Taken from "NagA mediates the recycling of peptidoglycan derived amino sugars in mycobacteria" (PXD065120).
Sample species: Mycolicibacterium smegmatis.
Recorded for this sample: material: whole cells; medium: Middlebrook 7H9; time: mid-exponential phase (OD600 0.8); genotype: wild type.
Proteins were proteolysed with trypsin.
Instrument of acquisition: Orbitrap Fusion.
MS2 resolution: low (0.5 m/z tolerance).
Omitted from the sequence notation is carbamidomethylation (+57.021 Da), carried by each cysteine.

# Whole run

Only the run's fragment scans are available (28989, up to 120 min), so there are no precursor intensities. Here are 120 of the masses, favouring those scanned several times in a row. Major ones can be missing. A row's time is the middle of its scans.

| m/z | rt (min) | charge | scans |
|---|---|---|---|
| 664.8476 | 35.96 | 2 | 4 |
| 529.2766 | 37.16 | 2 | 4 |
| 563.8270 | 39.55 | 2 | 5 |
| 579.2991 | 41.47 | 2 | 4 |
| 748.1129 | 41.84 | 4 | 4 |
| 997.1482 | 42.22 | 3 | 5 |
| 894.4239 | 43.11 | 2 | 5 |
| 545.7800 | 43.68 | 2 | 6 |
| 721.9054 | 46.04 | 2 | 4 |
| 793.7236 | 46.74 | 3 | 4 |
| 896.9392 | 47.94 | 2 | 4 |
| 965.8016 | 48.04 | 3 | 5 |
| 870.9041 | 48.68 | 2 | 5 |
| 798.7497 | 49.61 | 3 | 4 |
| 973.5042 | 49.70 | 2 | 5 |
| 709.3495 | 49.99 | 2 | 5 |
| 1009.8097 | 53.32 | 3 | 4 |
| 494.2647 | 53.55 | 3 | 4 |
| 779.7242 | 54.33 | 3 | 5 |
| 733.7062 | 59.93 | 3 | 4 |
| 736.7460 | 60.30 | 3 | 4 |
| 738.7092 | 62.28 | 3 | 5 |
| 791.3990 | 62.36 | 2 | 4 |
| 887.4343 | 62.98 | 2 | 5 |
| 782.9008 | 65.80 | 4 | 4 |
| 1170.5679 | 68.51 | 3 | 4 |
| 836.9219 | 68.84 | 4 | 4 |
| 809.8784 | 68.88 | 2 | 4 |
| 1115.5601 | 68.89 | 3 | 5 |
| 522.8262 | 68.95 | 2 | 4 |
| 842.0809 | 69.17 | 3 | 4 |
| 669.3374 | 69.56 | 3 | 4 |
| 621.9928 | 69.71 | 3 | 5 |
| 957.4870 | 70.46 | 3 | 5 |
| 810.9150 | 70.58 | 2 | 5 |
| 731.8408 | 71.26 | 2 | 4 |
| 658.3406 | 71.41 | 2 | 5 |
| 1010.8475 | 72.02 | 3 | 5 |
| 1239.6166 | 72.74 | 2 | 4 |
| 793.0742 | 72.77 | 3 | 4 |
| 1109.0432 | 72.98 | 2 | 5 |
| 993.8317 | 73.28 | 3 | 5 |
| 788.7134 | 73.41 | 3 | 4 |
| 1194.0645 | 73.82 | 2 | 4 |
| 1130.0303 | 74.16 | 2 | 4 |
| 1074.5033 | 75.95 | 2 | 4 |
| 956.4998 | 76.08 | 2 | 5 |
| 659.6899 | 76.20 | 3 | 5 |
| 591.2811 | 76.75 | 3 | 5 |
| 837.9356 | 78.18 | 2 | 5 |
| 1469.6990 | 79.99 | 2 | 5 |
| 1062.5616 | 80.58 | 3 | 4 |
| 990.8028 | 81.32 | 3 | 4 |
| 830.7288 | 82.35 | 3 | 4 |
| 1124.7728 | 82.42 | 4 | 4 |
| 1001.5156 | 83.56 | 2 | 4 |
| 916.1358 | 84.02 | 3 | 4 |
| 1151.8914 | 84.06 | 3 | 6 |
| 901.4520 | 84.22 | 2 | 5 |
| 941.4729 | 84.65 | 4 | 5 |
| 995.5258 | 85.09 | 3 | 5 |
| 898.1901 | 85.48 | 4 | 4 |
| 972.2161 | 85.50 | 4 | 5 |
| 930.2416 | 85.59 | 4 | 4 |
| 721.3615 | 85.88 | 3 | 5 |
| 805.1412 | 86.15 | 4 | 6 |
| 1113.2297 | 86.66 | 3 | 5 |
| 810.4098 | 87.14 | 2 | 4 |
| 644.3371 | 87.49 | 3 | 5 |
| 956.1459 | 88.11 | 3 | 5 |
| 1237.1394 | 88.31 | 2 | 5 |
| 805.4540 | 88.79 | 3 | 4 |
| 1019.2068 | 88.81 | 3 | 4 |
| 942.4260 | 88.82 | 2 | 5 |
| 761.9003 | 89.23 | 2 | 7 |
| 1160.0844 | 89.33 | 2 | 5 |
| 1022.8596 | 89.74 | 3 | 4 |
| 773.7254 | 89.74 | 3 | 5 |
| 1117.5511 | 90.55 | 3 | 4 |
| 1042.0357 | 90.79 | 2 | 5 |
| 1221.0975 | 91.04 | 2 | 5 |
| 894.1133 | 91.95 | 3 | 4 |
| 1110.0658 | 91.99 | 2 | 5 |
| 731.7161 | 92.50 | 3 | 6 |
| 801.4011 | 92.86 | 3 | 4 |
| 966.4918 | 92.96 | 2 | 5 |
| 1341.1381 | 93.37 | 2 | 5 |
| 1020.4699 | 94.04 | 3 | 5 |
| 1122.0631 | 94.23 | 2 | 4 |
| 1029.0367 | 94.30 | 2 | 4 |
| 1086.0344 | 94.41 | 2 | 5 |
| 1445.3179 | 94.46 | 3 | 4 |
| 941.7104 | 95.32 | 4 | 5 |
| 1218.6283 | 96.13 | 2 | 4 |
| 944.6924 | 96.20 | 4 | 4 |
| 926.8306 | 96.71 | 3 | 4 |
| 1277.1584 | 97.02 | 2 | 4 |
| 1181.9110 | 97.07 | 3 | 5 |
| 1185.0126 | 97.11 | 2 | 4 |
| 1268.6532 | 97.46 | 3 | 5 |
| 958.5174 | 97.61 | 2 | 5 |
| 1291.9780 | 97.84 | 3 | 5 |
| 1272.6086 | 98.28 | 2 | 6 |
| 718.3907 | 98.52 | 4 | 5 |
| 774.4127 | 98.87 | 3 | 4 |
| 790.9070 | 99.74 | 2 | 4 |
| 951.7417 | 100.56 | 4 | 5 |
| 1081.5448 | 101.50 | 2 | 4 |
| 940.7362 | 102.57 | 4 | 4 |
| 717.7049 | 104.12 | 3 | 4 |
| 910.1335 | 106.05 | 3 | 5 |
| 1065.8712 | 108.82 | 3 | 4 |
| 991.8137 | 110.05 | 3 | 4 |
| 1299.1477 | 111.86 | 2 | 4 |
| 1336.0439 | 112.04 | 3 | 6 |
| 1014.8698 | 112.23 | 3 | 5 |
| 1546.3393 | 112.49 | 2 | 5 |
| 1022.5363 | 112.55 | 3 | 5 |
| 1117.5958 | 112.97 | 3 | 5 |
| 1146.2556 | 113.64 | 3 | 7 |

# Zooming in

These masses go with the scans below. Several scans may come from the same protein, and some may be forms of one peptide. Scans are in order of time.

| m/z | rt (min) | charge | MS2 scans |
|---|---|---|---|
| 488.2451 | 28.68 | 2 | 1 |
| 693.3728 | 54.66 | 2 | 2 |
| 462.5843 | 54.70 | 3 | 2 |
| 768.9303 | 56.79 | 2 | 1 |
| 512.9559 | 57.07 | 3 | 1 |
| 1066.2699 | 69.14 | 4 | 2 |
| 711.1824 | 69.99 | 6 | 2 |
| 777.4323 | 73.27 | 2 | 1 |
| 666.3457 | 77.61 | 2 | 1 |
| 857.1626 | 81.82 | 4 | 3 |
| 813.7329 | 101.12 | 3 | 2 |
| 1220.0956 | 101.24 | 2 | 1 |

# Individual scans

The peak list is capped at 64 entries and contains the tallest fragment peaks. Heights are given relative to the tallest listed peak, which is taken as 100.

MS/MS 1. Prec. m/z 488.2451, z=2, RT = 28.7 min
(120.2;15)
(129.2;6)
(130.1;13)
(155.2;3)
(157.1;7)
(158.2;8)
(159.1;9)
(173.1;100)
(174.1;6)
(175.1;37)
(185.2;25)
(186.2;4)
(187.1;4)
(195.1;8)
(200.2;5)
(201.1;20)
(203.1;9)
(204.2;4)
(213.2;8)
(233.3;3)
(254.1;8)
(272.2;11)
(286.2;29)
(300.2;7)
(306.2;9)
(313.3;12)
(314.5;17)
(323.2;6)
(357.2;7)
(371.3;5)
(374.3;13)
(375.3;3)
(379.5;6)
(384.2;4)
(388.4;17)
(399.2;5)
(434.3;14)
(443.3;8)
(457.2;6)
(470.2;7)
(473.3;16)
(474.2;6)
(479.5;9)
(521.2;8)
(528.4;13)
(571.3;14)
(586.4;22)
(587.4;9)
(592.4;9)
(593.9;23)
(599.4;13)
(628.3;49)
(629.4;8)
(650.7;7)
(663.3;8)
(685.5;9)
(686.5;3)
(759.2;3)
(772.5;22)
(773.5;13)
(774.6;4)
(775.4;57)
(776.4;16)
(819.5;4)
Rank 1: SLFGHQMR
ID confidence: 99%
Other candidates: none
Source protein: Thymidylate synthase (thyA, A0QVR9)
Peak identities: 120.2: immonium F; 157.1: y1-H2O; 158.2: y1-NH3; 173.1: a2; 175.1: y1; 201.1: b2; 286.2: y4^2; 306.2: y2; 388.4: y6^2; 434.3: y3; 479.5: parent-H2O^2; 571.3: y4; 628.3: y5; 629.4: y5 13C; 775.4: y6; 776.4: y6 13C

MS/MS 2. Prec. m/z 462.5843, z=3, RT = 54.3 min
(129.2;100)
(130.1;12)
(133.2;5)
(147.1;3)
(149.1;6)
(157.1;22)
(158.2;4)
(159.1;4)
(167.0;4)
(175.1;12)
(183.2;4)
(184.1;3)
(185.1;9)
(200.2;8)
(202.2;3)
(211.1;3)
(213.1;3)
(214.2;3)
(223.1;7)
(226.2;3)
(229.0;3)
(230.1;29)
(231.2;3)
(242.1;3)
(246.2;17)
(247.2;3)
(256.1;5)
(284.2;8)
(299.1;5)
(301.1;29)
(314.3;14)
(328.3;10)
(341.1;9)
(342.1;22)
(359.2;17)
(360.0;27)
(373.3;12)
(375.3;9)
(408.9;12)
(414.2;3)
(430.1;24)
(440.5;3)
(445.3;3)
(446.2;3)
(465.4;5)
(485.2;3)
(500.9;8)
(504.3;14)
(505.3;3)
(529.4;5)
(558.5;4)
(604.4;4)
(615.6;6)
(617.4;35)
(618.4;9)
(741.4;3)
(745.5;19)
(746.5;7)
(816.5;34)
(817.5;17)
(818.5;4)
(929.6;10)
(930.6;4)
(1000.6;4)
Rank 1: GVNDAIAKLEEAR
ID confidence: 99%
Other candidates: none
Source protein: Superoxide dismutase [Mn] (sodA, A0R652)
Peak identities: 129.2: a2; 157.1: b2; 175.1: y1; 246.2: y2; 373.3: y6^2; 375.3: y3; 408.9: y7^2; 465.4: y8^2; 500.9: y9^2; 504.3: y4; 505.3: y4 13C; 558.5: y10^2; 615.6: y11^2; 617.4: y5; 618.4: y5 13C; 745.5: y6; 746.5: y6 13C; 816.5: y7; 817.5: y7 13C; 929.6: y8; 930.6: y8 13C; 1000.6: y9

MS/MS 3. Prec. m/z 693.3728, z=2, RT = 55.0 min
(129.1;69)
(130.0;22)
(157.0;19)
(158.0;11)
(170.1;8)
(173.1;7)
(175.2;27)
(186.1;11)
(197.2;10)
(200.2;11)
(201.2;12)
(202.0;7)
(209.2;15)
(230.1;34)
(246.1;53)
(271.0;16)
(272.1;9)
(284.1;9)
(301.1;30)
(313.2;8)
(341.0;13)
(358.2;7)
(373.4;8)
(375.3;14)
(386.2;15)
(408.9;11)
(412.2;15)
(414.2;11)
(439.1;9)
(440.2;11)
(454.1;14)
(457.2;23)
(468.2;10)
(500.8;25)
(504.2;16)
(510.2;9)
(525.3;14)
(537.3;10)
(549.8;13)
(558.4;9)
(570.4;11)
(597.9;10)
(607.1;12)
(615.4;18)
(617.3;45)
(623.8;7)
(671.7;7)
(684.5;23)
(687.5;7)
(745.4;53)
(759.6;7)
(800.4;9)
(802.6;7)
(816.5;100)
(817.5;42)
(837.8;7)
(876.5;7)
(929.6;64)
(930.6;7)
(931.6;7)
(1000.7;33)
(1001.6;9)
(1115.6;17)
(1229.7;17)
The same neutral mass as scan 2, at another charge. Shared peaks include that scan's y6^2, y7, y7^2, y8, y9, y9^2, y10^2 and y11^2.
Rank 1: GVNDAIAKLEEAR
ID confidence: 99%
Other candidates: none
Source protein: Superoxide dismutase [Mn] (sodA, A0R652)
Peak identities: 129.1: a2; 157.0: b2; 175.2: y1; 246.1: y2; 271.0: b3; 373.4: y6^2; 375.3: y3; 386.2: b4; 408.9: y7^2; 439.1: b5-H2O; 440.2: b5-NH3; 457.2: b5; 500.8: y9^2; 504.2: y4; 558.4: y10^2; 570.4: b6; 615.4: y11^2; 617.3: y5; 684.5: parent-H2O^2; 745.4: y6; 816.5: y7; 817.5: y7 13C; 929.6: y8; 930.6: y8 13C; 1000.7: y9; 1001.6: y9 13C; 1115.6: y10; 1229.7: y11

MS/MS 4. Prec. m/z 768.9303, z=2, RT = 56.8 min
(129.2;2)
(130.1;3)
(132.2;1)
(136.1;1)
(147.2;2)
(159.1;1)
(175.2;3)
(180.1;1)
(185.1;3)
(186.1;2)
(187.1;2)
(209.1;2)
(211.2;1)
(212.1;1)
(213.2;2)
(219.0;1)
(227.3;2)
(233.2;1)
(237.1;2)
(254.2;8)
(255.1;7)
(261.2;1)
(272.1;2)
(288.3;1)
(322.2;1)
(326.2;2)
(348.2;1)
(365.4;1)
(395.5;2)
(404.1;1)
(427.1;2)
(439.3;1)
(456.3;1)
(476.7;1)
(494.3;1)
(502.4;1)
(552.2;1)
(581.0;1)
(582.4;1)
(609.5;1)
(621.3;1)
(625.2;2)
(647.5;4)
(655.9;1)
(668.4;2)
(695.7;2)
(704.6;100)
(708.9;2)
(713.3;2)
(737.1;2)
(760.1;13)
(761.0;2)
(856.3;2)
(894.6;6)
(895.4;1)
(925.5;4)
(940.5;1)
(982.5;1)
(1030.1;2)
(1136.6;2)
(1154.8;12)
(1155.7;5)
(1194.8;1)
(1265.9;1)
Rank 1: EPRPYPELVLAPR
ID confidence: 99%
Other candidates: none
Source protein: Thymidylate synthase (thyA, A0QVR9)
Peak identities: 175.2: y1; 254.2: y2-H2O; 668.4: y6; 704.6: y12^2; 760.1: parent-H2O^2; 894.6: y8; 895.4: y8 13C; 1154.8: y10; 1155.7: y10 13C

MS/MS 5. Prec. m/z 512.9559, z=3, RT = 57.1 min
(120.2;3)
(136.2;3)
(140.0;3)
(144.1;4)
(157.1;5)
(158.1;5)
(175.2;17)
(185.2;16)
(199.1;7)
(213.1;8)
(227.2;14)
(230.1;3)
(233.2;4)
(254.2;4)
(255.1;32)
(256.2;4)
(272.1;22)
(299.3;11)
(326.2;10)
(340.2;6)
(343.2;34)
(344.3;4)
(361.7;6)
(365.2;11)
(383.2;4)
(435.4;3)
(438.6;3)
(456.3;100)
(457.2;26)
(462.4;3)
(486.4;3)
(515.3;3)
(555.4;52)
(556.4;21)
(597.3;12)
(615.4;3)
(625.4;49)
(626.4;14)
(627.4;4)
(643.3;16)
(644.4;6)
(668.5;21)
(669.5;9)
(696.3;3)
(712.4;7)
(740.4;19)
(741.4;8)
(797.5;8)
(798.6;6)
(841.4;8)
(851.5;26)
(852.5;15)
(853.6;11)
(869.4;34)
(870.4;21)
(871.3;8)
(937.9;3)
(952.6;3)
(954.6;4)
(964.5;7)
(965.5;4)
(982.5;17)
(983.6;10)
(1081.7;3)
Rank 1: EPRPYPELVLAPR
ID confidence: 99%
Other candidates: none
Source protein: Thymidylate synthase (thyA, A0QVR9)
Peak identities: 136.2: immonium Y; 157.1: y1-H2O; 175.2: y1; 199.1: a2; 227.2: b2; 254.2: y2-H2O; 255.1: y2-NH3; 272.1: y2; 326.2: y3-NH3; 343.2: y3; 361.7: b6-H2O^2; 365.2: b3-H2O; 383.2: b3; 435.4: b7^2; 456.3: y4; 457.2: y4 13C; 555.4: y5; 556.4: y5 13C; 625.4: b5-H2O; 643.3: b5; 644.4: b5 13C; 668.5: y6; 669.5: y6 13C; 740.4: b6; 741.4: b6 13C; 797.5: y7; 851.5: b7-H2O; 852.5: b7-H2O 13C; 869.4: b7; 870.4: b7 13C; 982.5: b8; 983.6: b8 13C; 1081.7: b9

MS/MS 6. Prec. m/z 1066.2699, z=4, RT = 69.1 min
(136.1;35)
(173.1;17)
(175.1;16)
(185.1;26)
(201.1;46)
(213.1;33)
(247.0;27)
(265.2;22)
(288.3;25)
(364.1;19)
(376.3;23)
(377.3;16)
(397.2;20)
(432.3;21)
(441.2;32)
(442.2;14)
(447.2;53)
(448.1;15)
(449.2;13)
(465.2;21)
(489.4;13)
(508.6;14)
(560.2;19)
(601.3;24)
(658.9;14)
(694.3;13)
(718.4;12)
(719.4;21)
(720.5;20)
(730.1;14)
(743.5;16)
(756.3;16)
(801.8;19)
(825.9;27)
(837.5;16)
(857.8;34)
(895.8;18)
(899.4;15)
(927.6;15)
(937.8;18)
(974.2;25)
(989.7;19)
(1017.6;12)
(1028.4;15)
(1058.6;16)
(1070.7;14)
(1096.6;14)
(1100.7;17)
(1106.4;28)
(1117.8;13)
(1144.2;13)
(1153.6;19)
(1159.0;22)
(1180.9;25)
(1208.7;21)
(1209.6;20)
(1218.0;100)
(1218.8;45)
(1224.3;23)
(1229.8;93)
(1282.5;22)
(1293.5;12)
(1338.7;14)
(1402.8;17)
Rank 1: AEYTLPDLDYDYGALEPHISGQINELHHSKHHATYVK
ID confidence: 90%
Other candidates: none
Source protein: Superoxide dismutase [Mn] (sodA, A0R652)
Peak identities: 136.1: immonium Y; 173.1: a2; 201.1: b2; 364.1: b3; 447.2: b4-H2O; 448.1: b4-H2O 13C; 465.2: b4; 560.2: b5-H2O; 718.4: y6; 837.5: y7-H2O; 989.7: y26^3; 1070.7: y9; 1153.6: a10

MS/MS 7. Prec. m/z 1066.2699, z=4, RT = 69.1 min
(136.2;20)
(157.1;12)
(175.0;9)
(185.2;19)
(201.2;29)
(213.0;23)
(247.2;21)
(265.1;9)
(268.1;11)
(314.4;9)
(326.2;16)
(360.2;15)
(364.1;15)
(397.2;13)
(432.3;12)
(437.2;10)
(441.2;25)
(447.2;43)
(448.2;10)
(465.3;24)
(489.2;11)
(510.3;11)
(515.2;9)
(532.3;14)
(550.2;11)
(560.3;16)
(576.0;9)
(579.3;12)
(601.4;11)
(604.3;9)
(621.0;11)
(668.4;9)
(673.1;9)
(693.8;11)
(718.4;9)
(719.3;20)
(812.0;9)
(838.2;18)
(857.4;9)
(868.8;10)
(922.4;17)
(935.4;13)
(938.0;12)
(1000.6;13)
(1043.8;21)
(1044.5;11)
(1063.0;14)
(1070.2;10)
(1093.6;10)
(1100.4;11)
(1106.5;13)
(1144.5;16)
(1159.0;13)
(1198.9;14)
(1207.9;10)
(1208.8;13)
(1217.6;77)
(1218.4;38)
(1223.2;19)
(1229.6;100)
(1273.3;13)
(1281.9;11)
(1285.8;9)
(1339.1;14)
The same precursor as scan 6 and at about the same time. The peaks in common include scan 6's b2, b3, b4 and y6.
Rank 1: AEYTLPDLDYDYGALEPHISGQINELHHSKHHATYVK
ID confidence: 90%
Other candidates: none
Source protein: Superoxide dismutase [Mn] (sodA, A0R652)
Peak identities: 136.2: immonium Y; 201.2: b2; 364.1: b3; 447.2: b4-H2O; 448.2: b4-H2O 13C; 465.3: b4; 510.3: y4; 560.3: b5-H2O; 673.1: y11^2; 718.4: y6; 812.0: y21^3; 935.4: y25^3; 1043.8: y18^2; 1100.4: y19^2; 1217.6: y21^2; 1281.9: b23^2 or y22^2

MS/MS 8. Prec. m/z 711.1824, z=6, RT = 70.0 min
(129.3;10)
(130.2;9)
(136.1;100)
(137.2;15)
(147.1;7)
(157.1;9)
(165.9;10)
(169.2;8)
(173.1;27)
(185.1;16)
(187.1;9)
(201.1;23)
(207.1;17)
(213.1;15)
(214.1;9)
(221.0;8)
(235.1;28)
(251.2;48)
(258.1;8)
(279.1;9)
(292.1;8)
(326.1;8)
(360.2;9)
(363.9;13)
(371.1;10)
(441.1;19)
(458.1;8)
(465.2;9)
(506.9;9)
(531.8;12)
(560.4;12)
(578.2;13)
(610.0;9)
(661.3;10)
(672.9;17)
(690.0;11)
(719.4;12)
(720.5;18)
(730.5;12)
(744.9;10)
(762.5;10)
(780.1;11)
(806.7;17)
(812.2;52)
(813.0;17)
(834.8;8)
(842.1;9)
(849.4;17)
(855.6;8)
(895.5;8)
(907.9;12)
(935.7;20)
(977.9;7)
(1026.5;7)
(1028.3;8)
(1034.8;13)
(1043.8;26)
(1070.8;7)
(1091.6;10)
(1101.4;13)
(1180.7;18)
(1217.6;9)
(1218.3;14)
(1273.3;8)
Same neutral mass as scan 6, in a different charge state. Recurring here: scan 6's b2, b3 and b4.
Rank 1: AEYTLPDLDYDYGALEPHISGQINELHHSKHHATYVK
ID confidence: 90%
Other candidates: none
Source protein: Superoxide dismutase [Mn] (sodA, A0R652)
Peak identities: 136.1: immonium Y; 147.1: y1; 173.1: a2; 201.1: b2; 363.9: b3; 465.2: b4; 578.2: b5; 672.9: y11^2; 812.2: y21^3; 855.6: y7; 1043.8: y18^2; 1217.6: y21^2

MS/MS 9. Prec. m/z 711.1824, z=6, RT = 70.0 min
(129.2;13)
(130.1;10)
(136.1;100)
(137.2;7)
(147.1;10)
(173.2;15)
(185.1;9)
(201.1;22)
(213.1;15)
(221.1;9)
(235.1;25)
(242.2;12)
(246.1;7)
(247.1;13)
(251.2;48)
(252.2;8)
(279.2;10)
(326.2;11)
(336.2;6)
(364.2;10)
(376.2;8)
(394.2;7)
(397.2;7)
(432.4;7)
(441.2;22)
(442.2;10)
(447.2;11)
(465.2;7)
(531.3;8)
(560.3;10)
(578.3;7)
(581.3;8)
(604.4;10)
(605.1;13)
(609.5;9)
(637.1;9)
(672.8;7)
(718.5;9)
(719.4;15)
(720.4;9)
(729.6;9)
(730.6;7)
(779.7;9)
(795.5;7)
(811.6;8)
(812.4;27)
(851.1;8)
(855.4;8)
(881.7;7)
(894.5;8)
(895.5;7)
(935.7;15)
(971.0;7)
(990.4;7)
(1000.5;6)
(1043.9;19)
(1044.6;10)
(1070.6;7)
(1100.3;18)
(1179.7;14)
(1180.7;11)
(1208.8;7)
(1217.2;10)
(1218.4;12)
Same precursor as scan 8 and at about the same time. The peaks in common include that scan's b3, b4, b5, y1, y7, y11^2, y18^2 and y21^2.
Rank 1: AEYTLPDLDYDYGALEPHISGQINELHHSKHHATYVK
ID confidence: 99%
Other candidates: none
Source protein: Superoxide dismutase [Mn] (sodA, A0R652)
Peak identities: 129.2: y1-H2O; 136.1: immonium Y; 147.1: y1; 173.2: a2; 201.1: b2; 246.1: y2; 336.2: a3; 364.2: b3; 447.2: b4-H2O; 465.2: b4; 560.3: b5-H2O; 578.3: b5; 581.3: y5; 604.4: y10^2; 672.8: y11^2; 718.5: y6; 729.6: y12^2; 779.7: y20^3; 851.1: y14^2 or b15^2; 855.4: y7; 1043.9: y18^2; 1070.6: y9; 1100.3: y19^2; 1217.2: y21^2

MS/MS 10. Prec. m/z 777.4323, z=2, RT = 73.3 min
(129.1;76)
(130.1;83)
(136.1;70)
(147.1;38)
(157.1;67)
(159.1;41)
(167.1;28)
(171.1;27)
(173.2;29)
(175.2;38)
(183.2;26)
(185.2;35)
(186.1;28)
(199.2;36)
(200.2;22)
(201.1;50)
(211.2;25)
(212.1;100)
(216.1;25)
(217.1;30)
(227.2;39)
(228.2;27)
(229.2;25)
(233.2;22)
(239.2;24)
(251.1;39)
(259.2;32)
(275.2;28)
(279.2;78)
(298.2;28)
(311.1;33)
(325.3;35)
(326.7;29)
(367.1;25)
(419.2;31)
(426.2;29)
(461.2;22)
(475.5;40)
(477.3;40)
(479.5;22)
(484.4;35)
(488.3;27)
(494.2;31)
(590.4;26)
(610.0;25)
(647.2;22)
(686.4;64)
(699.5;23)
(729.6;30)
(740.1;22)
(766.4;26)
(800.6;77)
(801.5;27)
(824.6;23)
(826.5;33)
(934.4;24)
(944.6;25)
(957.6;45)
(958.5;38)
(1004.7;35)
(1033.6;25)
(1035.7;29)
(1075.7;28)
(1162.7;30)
Rank 1: YDLSAGFPLITTKK
ID confidence: 99%
Other candidates: none
Source protein: Thymidylate synthase (thyA, A0QVR9)
Peak identities: 129.1: y1-H2O; 147.1: y1; 251.1: a2; 275.2: y2; 279.2: b2; 461.2: b4-H2O; 477.3: y4; 590.4: y5; 800.6: y7; 801.5: y7 13C; 1004.7: y9; 1075.7: y10; 1162.7: y11

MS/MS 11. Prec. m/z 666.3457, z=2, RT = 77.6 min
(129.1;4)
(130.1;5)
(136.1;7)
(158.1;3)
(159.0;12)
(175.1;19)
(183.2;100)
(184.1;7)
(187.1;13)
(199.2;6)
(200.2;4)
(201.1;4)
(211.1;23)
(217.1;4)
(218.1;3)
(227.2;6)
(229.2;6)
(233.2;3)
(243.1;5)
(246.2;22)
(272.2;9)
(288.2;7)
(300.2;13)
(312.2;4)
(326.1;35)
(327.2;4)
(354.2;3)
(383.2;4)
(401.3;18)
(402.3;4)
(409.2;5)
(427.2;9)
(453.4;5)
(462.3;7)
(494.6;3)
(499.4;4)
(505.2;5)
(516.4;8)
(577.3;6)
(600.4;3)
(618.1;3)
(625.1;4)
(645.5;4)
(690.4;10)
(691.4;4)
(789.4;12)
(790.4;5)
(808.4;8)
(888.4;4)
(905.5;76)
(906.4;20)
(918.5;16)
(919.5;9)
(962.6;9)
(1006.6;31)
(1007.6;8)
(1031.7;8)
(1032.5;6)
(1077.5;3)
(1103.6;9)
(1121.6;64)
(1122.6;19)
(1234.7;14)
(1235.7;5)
Rank 1: PIDTPYEDLLR
ID confidence: 99%
Other candidates: none
Source protein: Thymidylate synthase (thyA, A0QVR9)
Peak identities: 136.1: immonium Y; 158.1: y1-NH3; 175.1: y1; 183.2: a2; 211.1: b2; 288.2: y2; 326.1: b3; 383.2: y3-H2O; 401.3: y3; 402.3: y3 13C; 409.2: b4-H2O; 427.2: b4; 453.4: y7^2; 516.4: y4; 645.5: y5; 808.4: y6; 888.4: y7-NH3; 905.5: y7; 906.4: y7 13C; 1006.6: y8; 1007.6: y8 13C; 1103.6: y9-H2O; 1121.6: y9; 1122.6: y9 13C; 1234.7: y10; 1235.7: y10 13C

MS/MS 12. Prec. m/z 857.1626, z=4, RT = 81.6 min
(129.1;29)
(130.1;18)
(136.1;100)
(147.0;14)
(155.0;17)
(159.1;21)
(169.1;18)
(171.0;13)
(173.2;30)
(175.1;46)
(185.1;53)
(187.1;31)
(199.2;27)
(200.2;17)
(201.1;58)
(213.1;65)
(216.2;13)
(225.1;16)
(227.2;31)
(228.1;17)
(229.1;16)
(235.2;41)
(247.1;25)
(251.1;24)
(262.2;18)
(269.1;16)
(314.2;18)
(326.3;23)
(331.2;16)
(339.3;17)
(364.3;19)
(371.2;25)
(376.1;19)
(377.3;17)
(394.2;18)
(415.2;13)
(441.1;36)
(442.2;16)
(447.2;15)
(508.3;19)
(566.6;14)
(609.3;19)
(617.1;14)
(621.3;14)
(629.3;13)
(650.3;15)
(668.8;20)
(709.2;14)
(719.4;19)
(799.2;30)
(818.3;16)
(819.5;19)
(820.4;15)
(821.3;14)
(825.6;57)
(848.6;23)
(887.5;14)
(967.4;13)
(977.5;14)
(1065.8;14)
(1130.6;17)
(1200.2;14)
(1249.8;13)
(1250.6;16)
Against scan 7, this peptide measures about 836.43 Da lighter. Recurring here: that scan's b2 and b3. Shifted by that mass, divided by the ion's charge: that scan's y21^2 to 799.2 (y14^2 here).
Rank 1: AEYTLPDLDYDYGALEPHISGQINELHHSK
ID confidence: 90%
Other candidates: none
Source protein: Superoxide dismutase [Mn] (sodA, A0R652)
Peak identities: 129.1: y1-H2O; 136.1: immonium Y; 147.0: y1; 173.2: a2; 201.1: b2; 216.2: y2-H2O; 364.3: b3; 371.2: y3; 447.2: b4-H2O; 508.3: y4; 621.3: y5; 799.2: y14^2; 977.5: y8; 1065.8: y19^2; 1249.8: y11

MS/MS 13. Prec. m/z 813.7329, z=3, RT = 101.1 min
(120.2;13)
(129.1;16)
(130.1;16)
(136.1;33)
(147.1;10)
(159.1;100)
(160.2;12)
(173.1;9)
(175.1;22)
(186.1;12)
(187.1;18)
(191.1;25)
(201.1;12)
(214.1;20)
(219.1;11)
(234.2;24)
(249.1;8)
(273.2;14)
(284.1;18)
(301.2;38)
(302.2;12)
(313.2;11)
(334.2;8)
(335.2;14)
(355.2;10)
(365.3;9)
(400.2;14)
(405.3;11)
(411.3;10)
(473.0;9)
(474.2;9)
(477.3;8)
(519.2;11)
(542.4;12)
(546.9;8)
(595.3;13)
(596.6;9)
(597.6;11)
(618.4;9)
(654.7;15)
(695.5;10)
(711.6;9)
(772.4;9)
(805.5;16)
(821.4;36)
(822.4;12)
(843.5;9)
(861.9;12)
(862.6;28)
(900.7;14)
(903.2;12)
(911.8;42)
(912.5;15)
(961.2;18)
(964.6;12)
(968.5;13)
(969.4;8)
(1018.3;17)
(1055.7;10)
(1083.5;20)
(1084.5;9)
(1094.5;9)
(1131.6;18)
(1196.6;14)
Rank 1: AFWNVVNWDDVQNRFAAATSK
ID confidence: 99%
Other candidates: none
Source protein: Superoxide dismutase [Mn] (sodA, A0R652)
Peak identities: 120.2: immonium F; 129.1: y1-H2O; 147.1: y1; 159.1: immonium W; 191.1: a2; 201.1: b2-H2O; 219.1: b2; 234.2: y2; 335.2: y3; 405.3: b3; 477.3: y5; 519.2: b4; 618.4: b5; 654.7: y12^2; 695.5: y7; 861.9: y15^2; 911.8: y16^2; 961.2: y17^2; 1018.3: y18^2; 1094.5: b19-H2O^2

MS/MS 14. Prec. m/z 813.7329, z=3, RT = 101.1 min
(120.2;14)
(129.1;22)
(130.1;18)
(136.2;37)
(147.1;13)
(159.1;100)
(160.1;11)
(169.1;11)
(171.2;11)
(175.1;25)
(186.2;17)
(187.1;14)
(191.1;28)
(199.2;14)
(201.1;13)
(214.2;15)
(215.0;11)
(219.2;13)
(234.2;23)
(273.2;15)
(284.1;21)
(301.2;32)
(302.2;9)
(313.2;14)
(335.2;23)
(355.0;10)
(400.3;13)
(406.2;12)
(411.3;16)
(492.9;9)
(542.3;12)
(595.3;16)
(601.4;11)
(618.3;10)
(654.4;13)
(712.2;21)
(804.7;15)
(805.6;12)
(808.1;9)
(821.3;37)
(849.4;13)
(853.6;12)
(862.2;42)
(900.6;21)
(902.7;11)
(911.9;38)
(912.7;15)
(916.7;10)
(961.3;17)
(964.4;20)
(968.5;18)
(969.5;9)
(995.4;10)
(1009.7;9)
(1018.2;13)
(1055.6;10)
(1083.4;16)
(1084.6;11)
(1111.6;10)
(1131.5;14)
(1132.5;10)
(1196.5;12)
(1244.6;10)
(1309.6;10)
Same precursor as scan 13 and at about the same time. The peaks in common include that scan's y1, y2, y3, y12^2, y15^2, y16^2, y17^2 and y18^2.
Rank 1: AFWNVVNWDDVQNRFAAATSK
ID confidence: 99%
Other candidates: none
Source protein: Superoxide dismutase [Mn] (sodA, A0R652)
Peak identities: 120.2: immonium F; 129.1: y1-H2O; 147.1: y1; 159.1: immonium W; 191.1: a2; 201.1: b2-H2O; 219.2: b2; 234.2: y2; 335.2: y3; 406.2: y4; 601.4: b5-NH3; 618.3: b5; 654.4: y12^2; 712.2: y13^2; 804.7: y14^2; 808.1: parent-H2O^3; 862.2: y15^2; 911.9: y16^2; 961.3: y17^2; 1018.2: y18^2

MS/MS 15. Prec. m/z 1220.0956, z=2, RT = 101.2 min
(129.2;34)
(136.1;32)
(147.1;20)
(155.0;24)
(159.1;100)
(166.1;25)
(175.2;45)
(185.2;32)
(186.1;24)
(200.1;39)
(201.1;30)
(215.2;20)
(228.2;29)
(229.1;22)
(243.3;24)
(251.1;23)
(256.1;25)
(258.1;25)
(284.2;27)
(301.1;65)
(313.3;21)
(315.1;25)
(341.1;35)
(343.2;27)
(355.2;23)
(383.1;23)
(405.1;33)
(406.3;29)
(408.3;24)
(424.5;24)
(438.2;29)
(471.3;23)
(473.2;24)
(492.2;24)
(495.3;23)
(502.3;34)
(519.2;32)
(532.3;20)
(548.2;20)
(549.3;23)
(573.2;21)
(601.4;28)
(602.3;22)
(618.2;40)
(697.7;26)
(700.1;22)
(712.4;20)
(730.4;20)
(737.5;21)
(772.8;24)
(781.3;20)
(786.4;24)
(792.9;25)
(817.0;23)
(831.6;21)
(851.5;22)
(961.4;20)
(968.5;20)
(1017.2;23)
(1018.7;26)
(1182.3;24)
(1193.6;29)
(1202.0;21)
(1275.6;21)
Same neutral mass as scan 13, at another charge and at about the same time. Recurring here: scan 13's b3, b4, b5 and y1.
Rank 1: AFWNVVNWDDVQNRFAAATSK
ID confidence: 90%
Other candidates: none
Source protein: Superoxide dismutase [Mn] (sodA, A0R652)
Peak identities: 129.2: y1-H2O; 147.1: y1; 159.1: immonium W; 405.1: b3; 502.3: b4-NH3; 519.2: b4; 548.2: y6; 601.4: b5-NH3; 618.2: b5; 831.6: b7; 851.5: y8

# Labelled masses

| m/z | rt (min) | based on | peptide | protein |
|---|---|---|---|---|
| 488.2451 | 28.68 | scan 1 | SLFGHQMR | thyA |
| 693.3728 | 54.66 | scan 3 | GVNDAIAKLEEAR | sodA |
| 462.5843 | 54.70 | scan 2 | GVNDAIAKLEEAR | sodA |
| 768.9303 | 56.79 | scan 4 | EPRPYPELVLAPR | thyA |
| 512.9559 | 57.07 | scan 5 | EPRPYPELVLAPR | thyA |
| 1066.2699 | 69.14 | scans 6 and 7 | AEYTLPDLDYDYGALEPHISGQINELHHSKHHATYVK | sodA |
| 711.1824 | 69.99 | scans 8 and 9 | AEYTLPDLDYDYGALEPHISGQINELHHSKHHATYVK | sodA |
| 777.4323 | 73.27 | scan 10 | YDLSAGFPLITTKK | thyA |
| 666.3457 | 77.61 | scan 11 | PIDTPYEDLLR | thyA |
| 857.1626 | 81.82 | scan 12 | AEYTLPDLDYDYGALEPHISGQINELHHSK | sodA |
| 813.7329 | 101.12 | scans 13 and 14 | AFWNVVNWDDVQNRFAAATSK | sodA |
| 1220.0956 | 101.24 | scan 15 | AFWNVVNWDDVQNRFAAATSK | sodA |

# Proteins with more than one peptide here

- Scans 1, 4, 5, 10 and 11: 4 peptides of Thymidylate synthase (thyA, A0QVR9). These scans cover residues 2-12, 31-52 and 226-238 of its 266 residues.
- Scans 2, 3, 6, 7, 8, 9, 12, 13, 14 and 15: 4 peptides of Superoxide dismutase [Mn] (sodA, A0R652). These scans cover residues 2-51 and 180-200 of its 207 residues.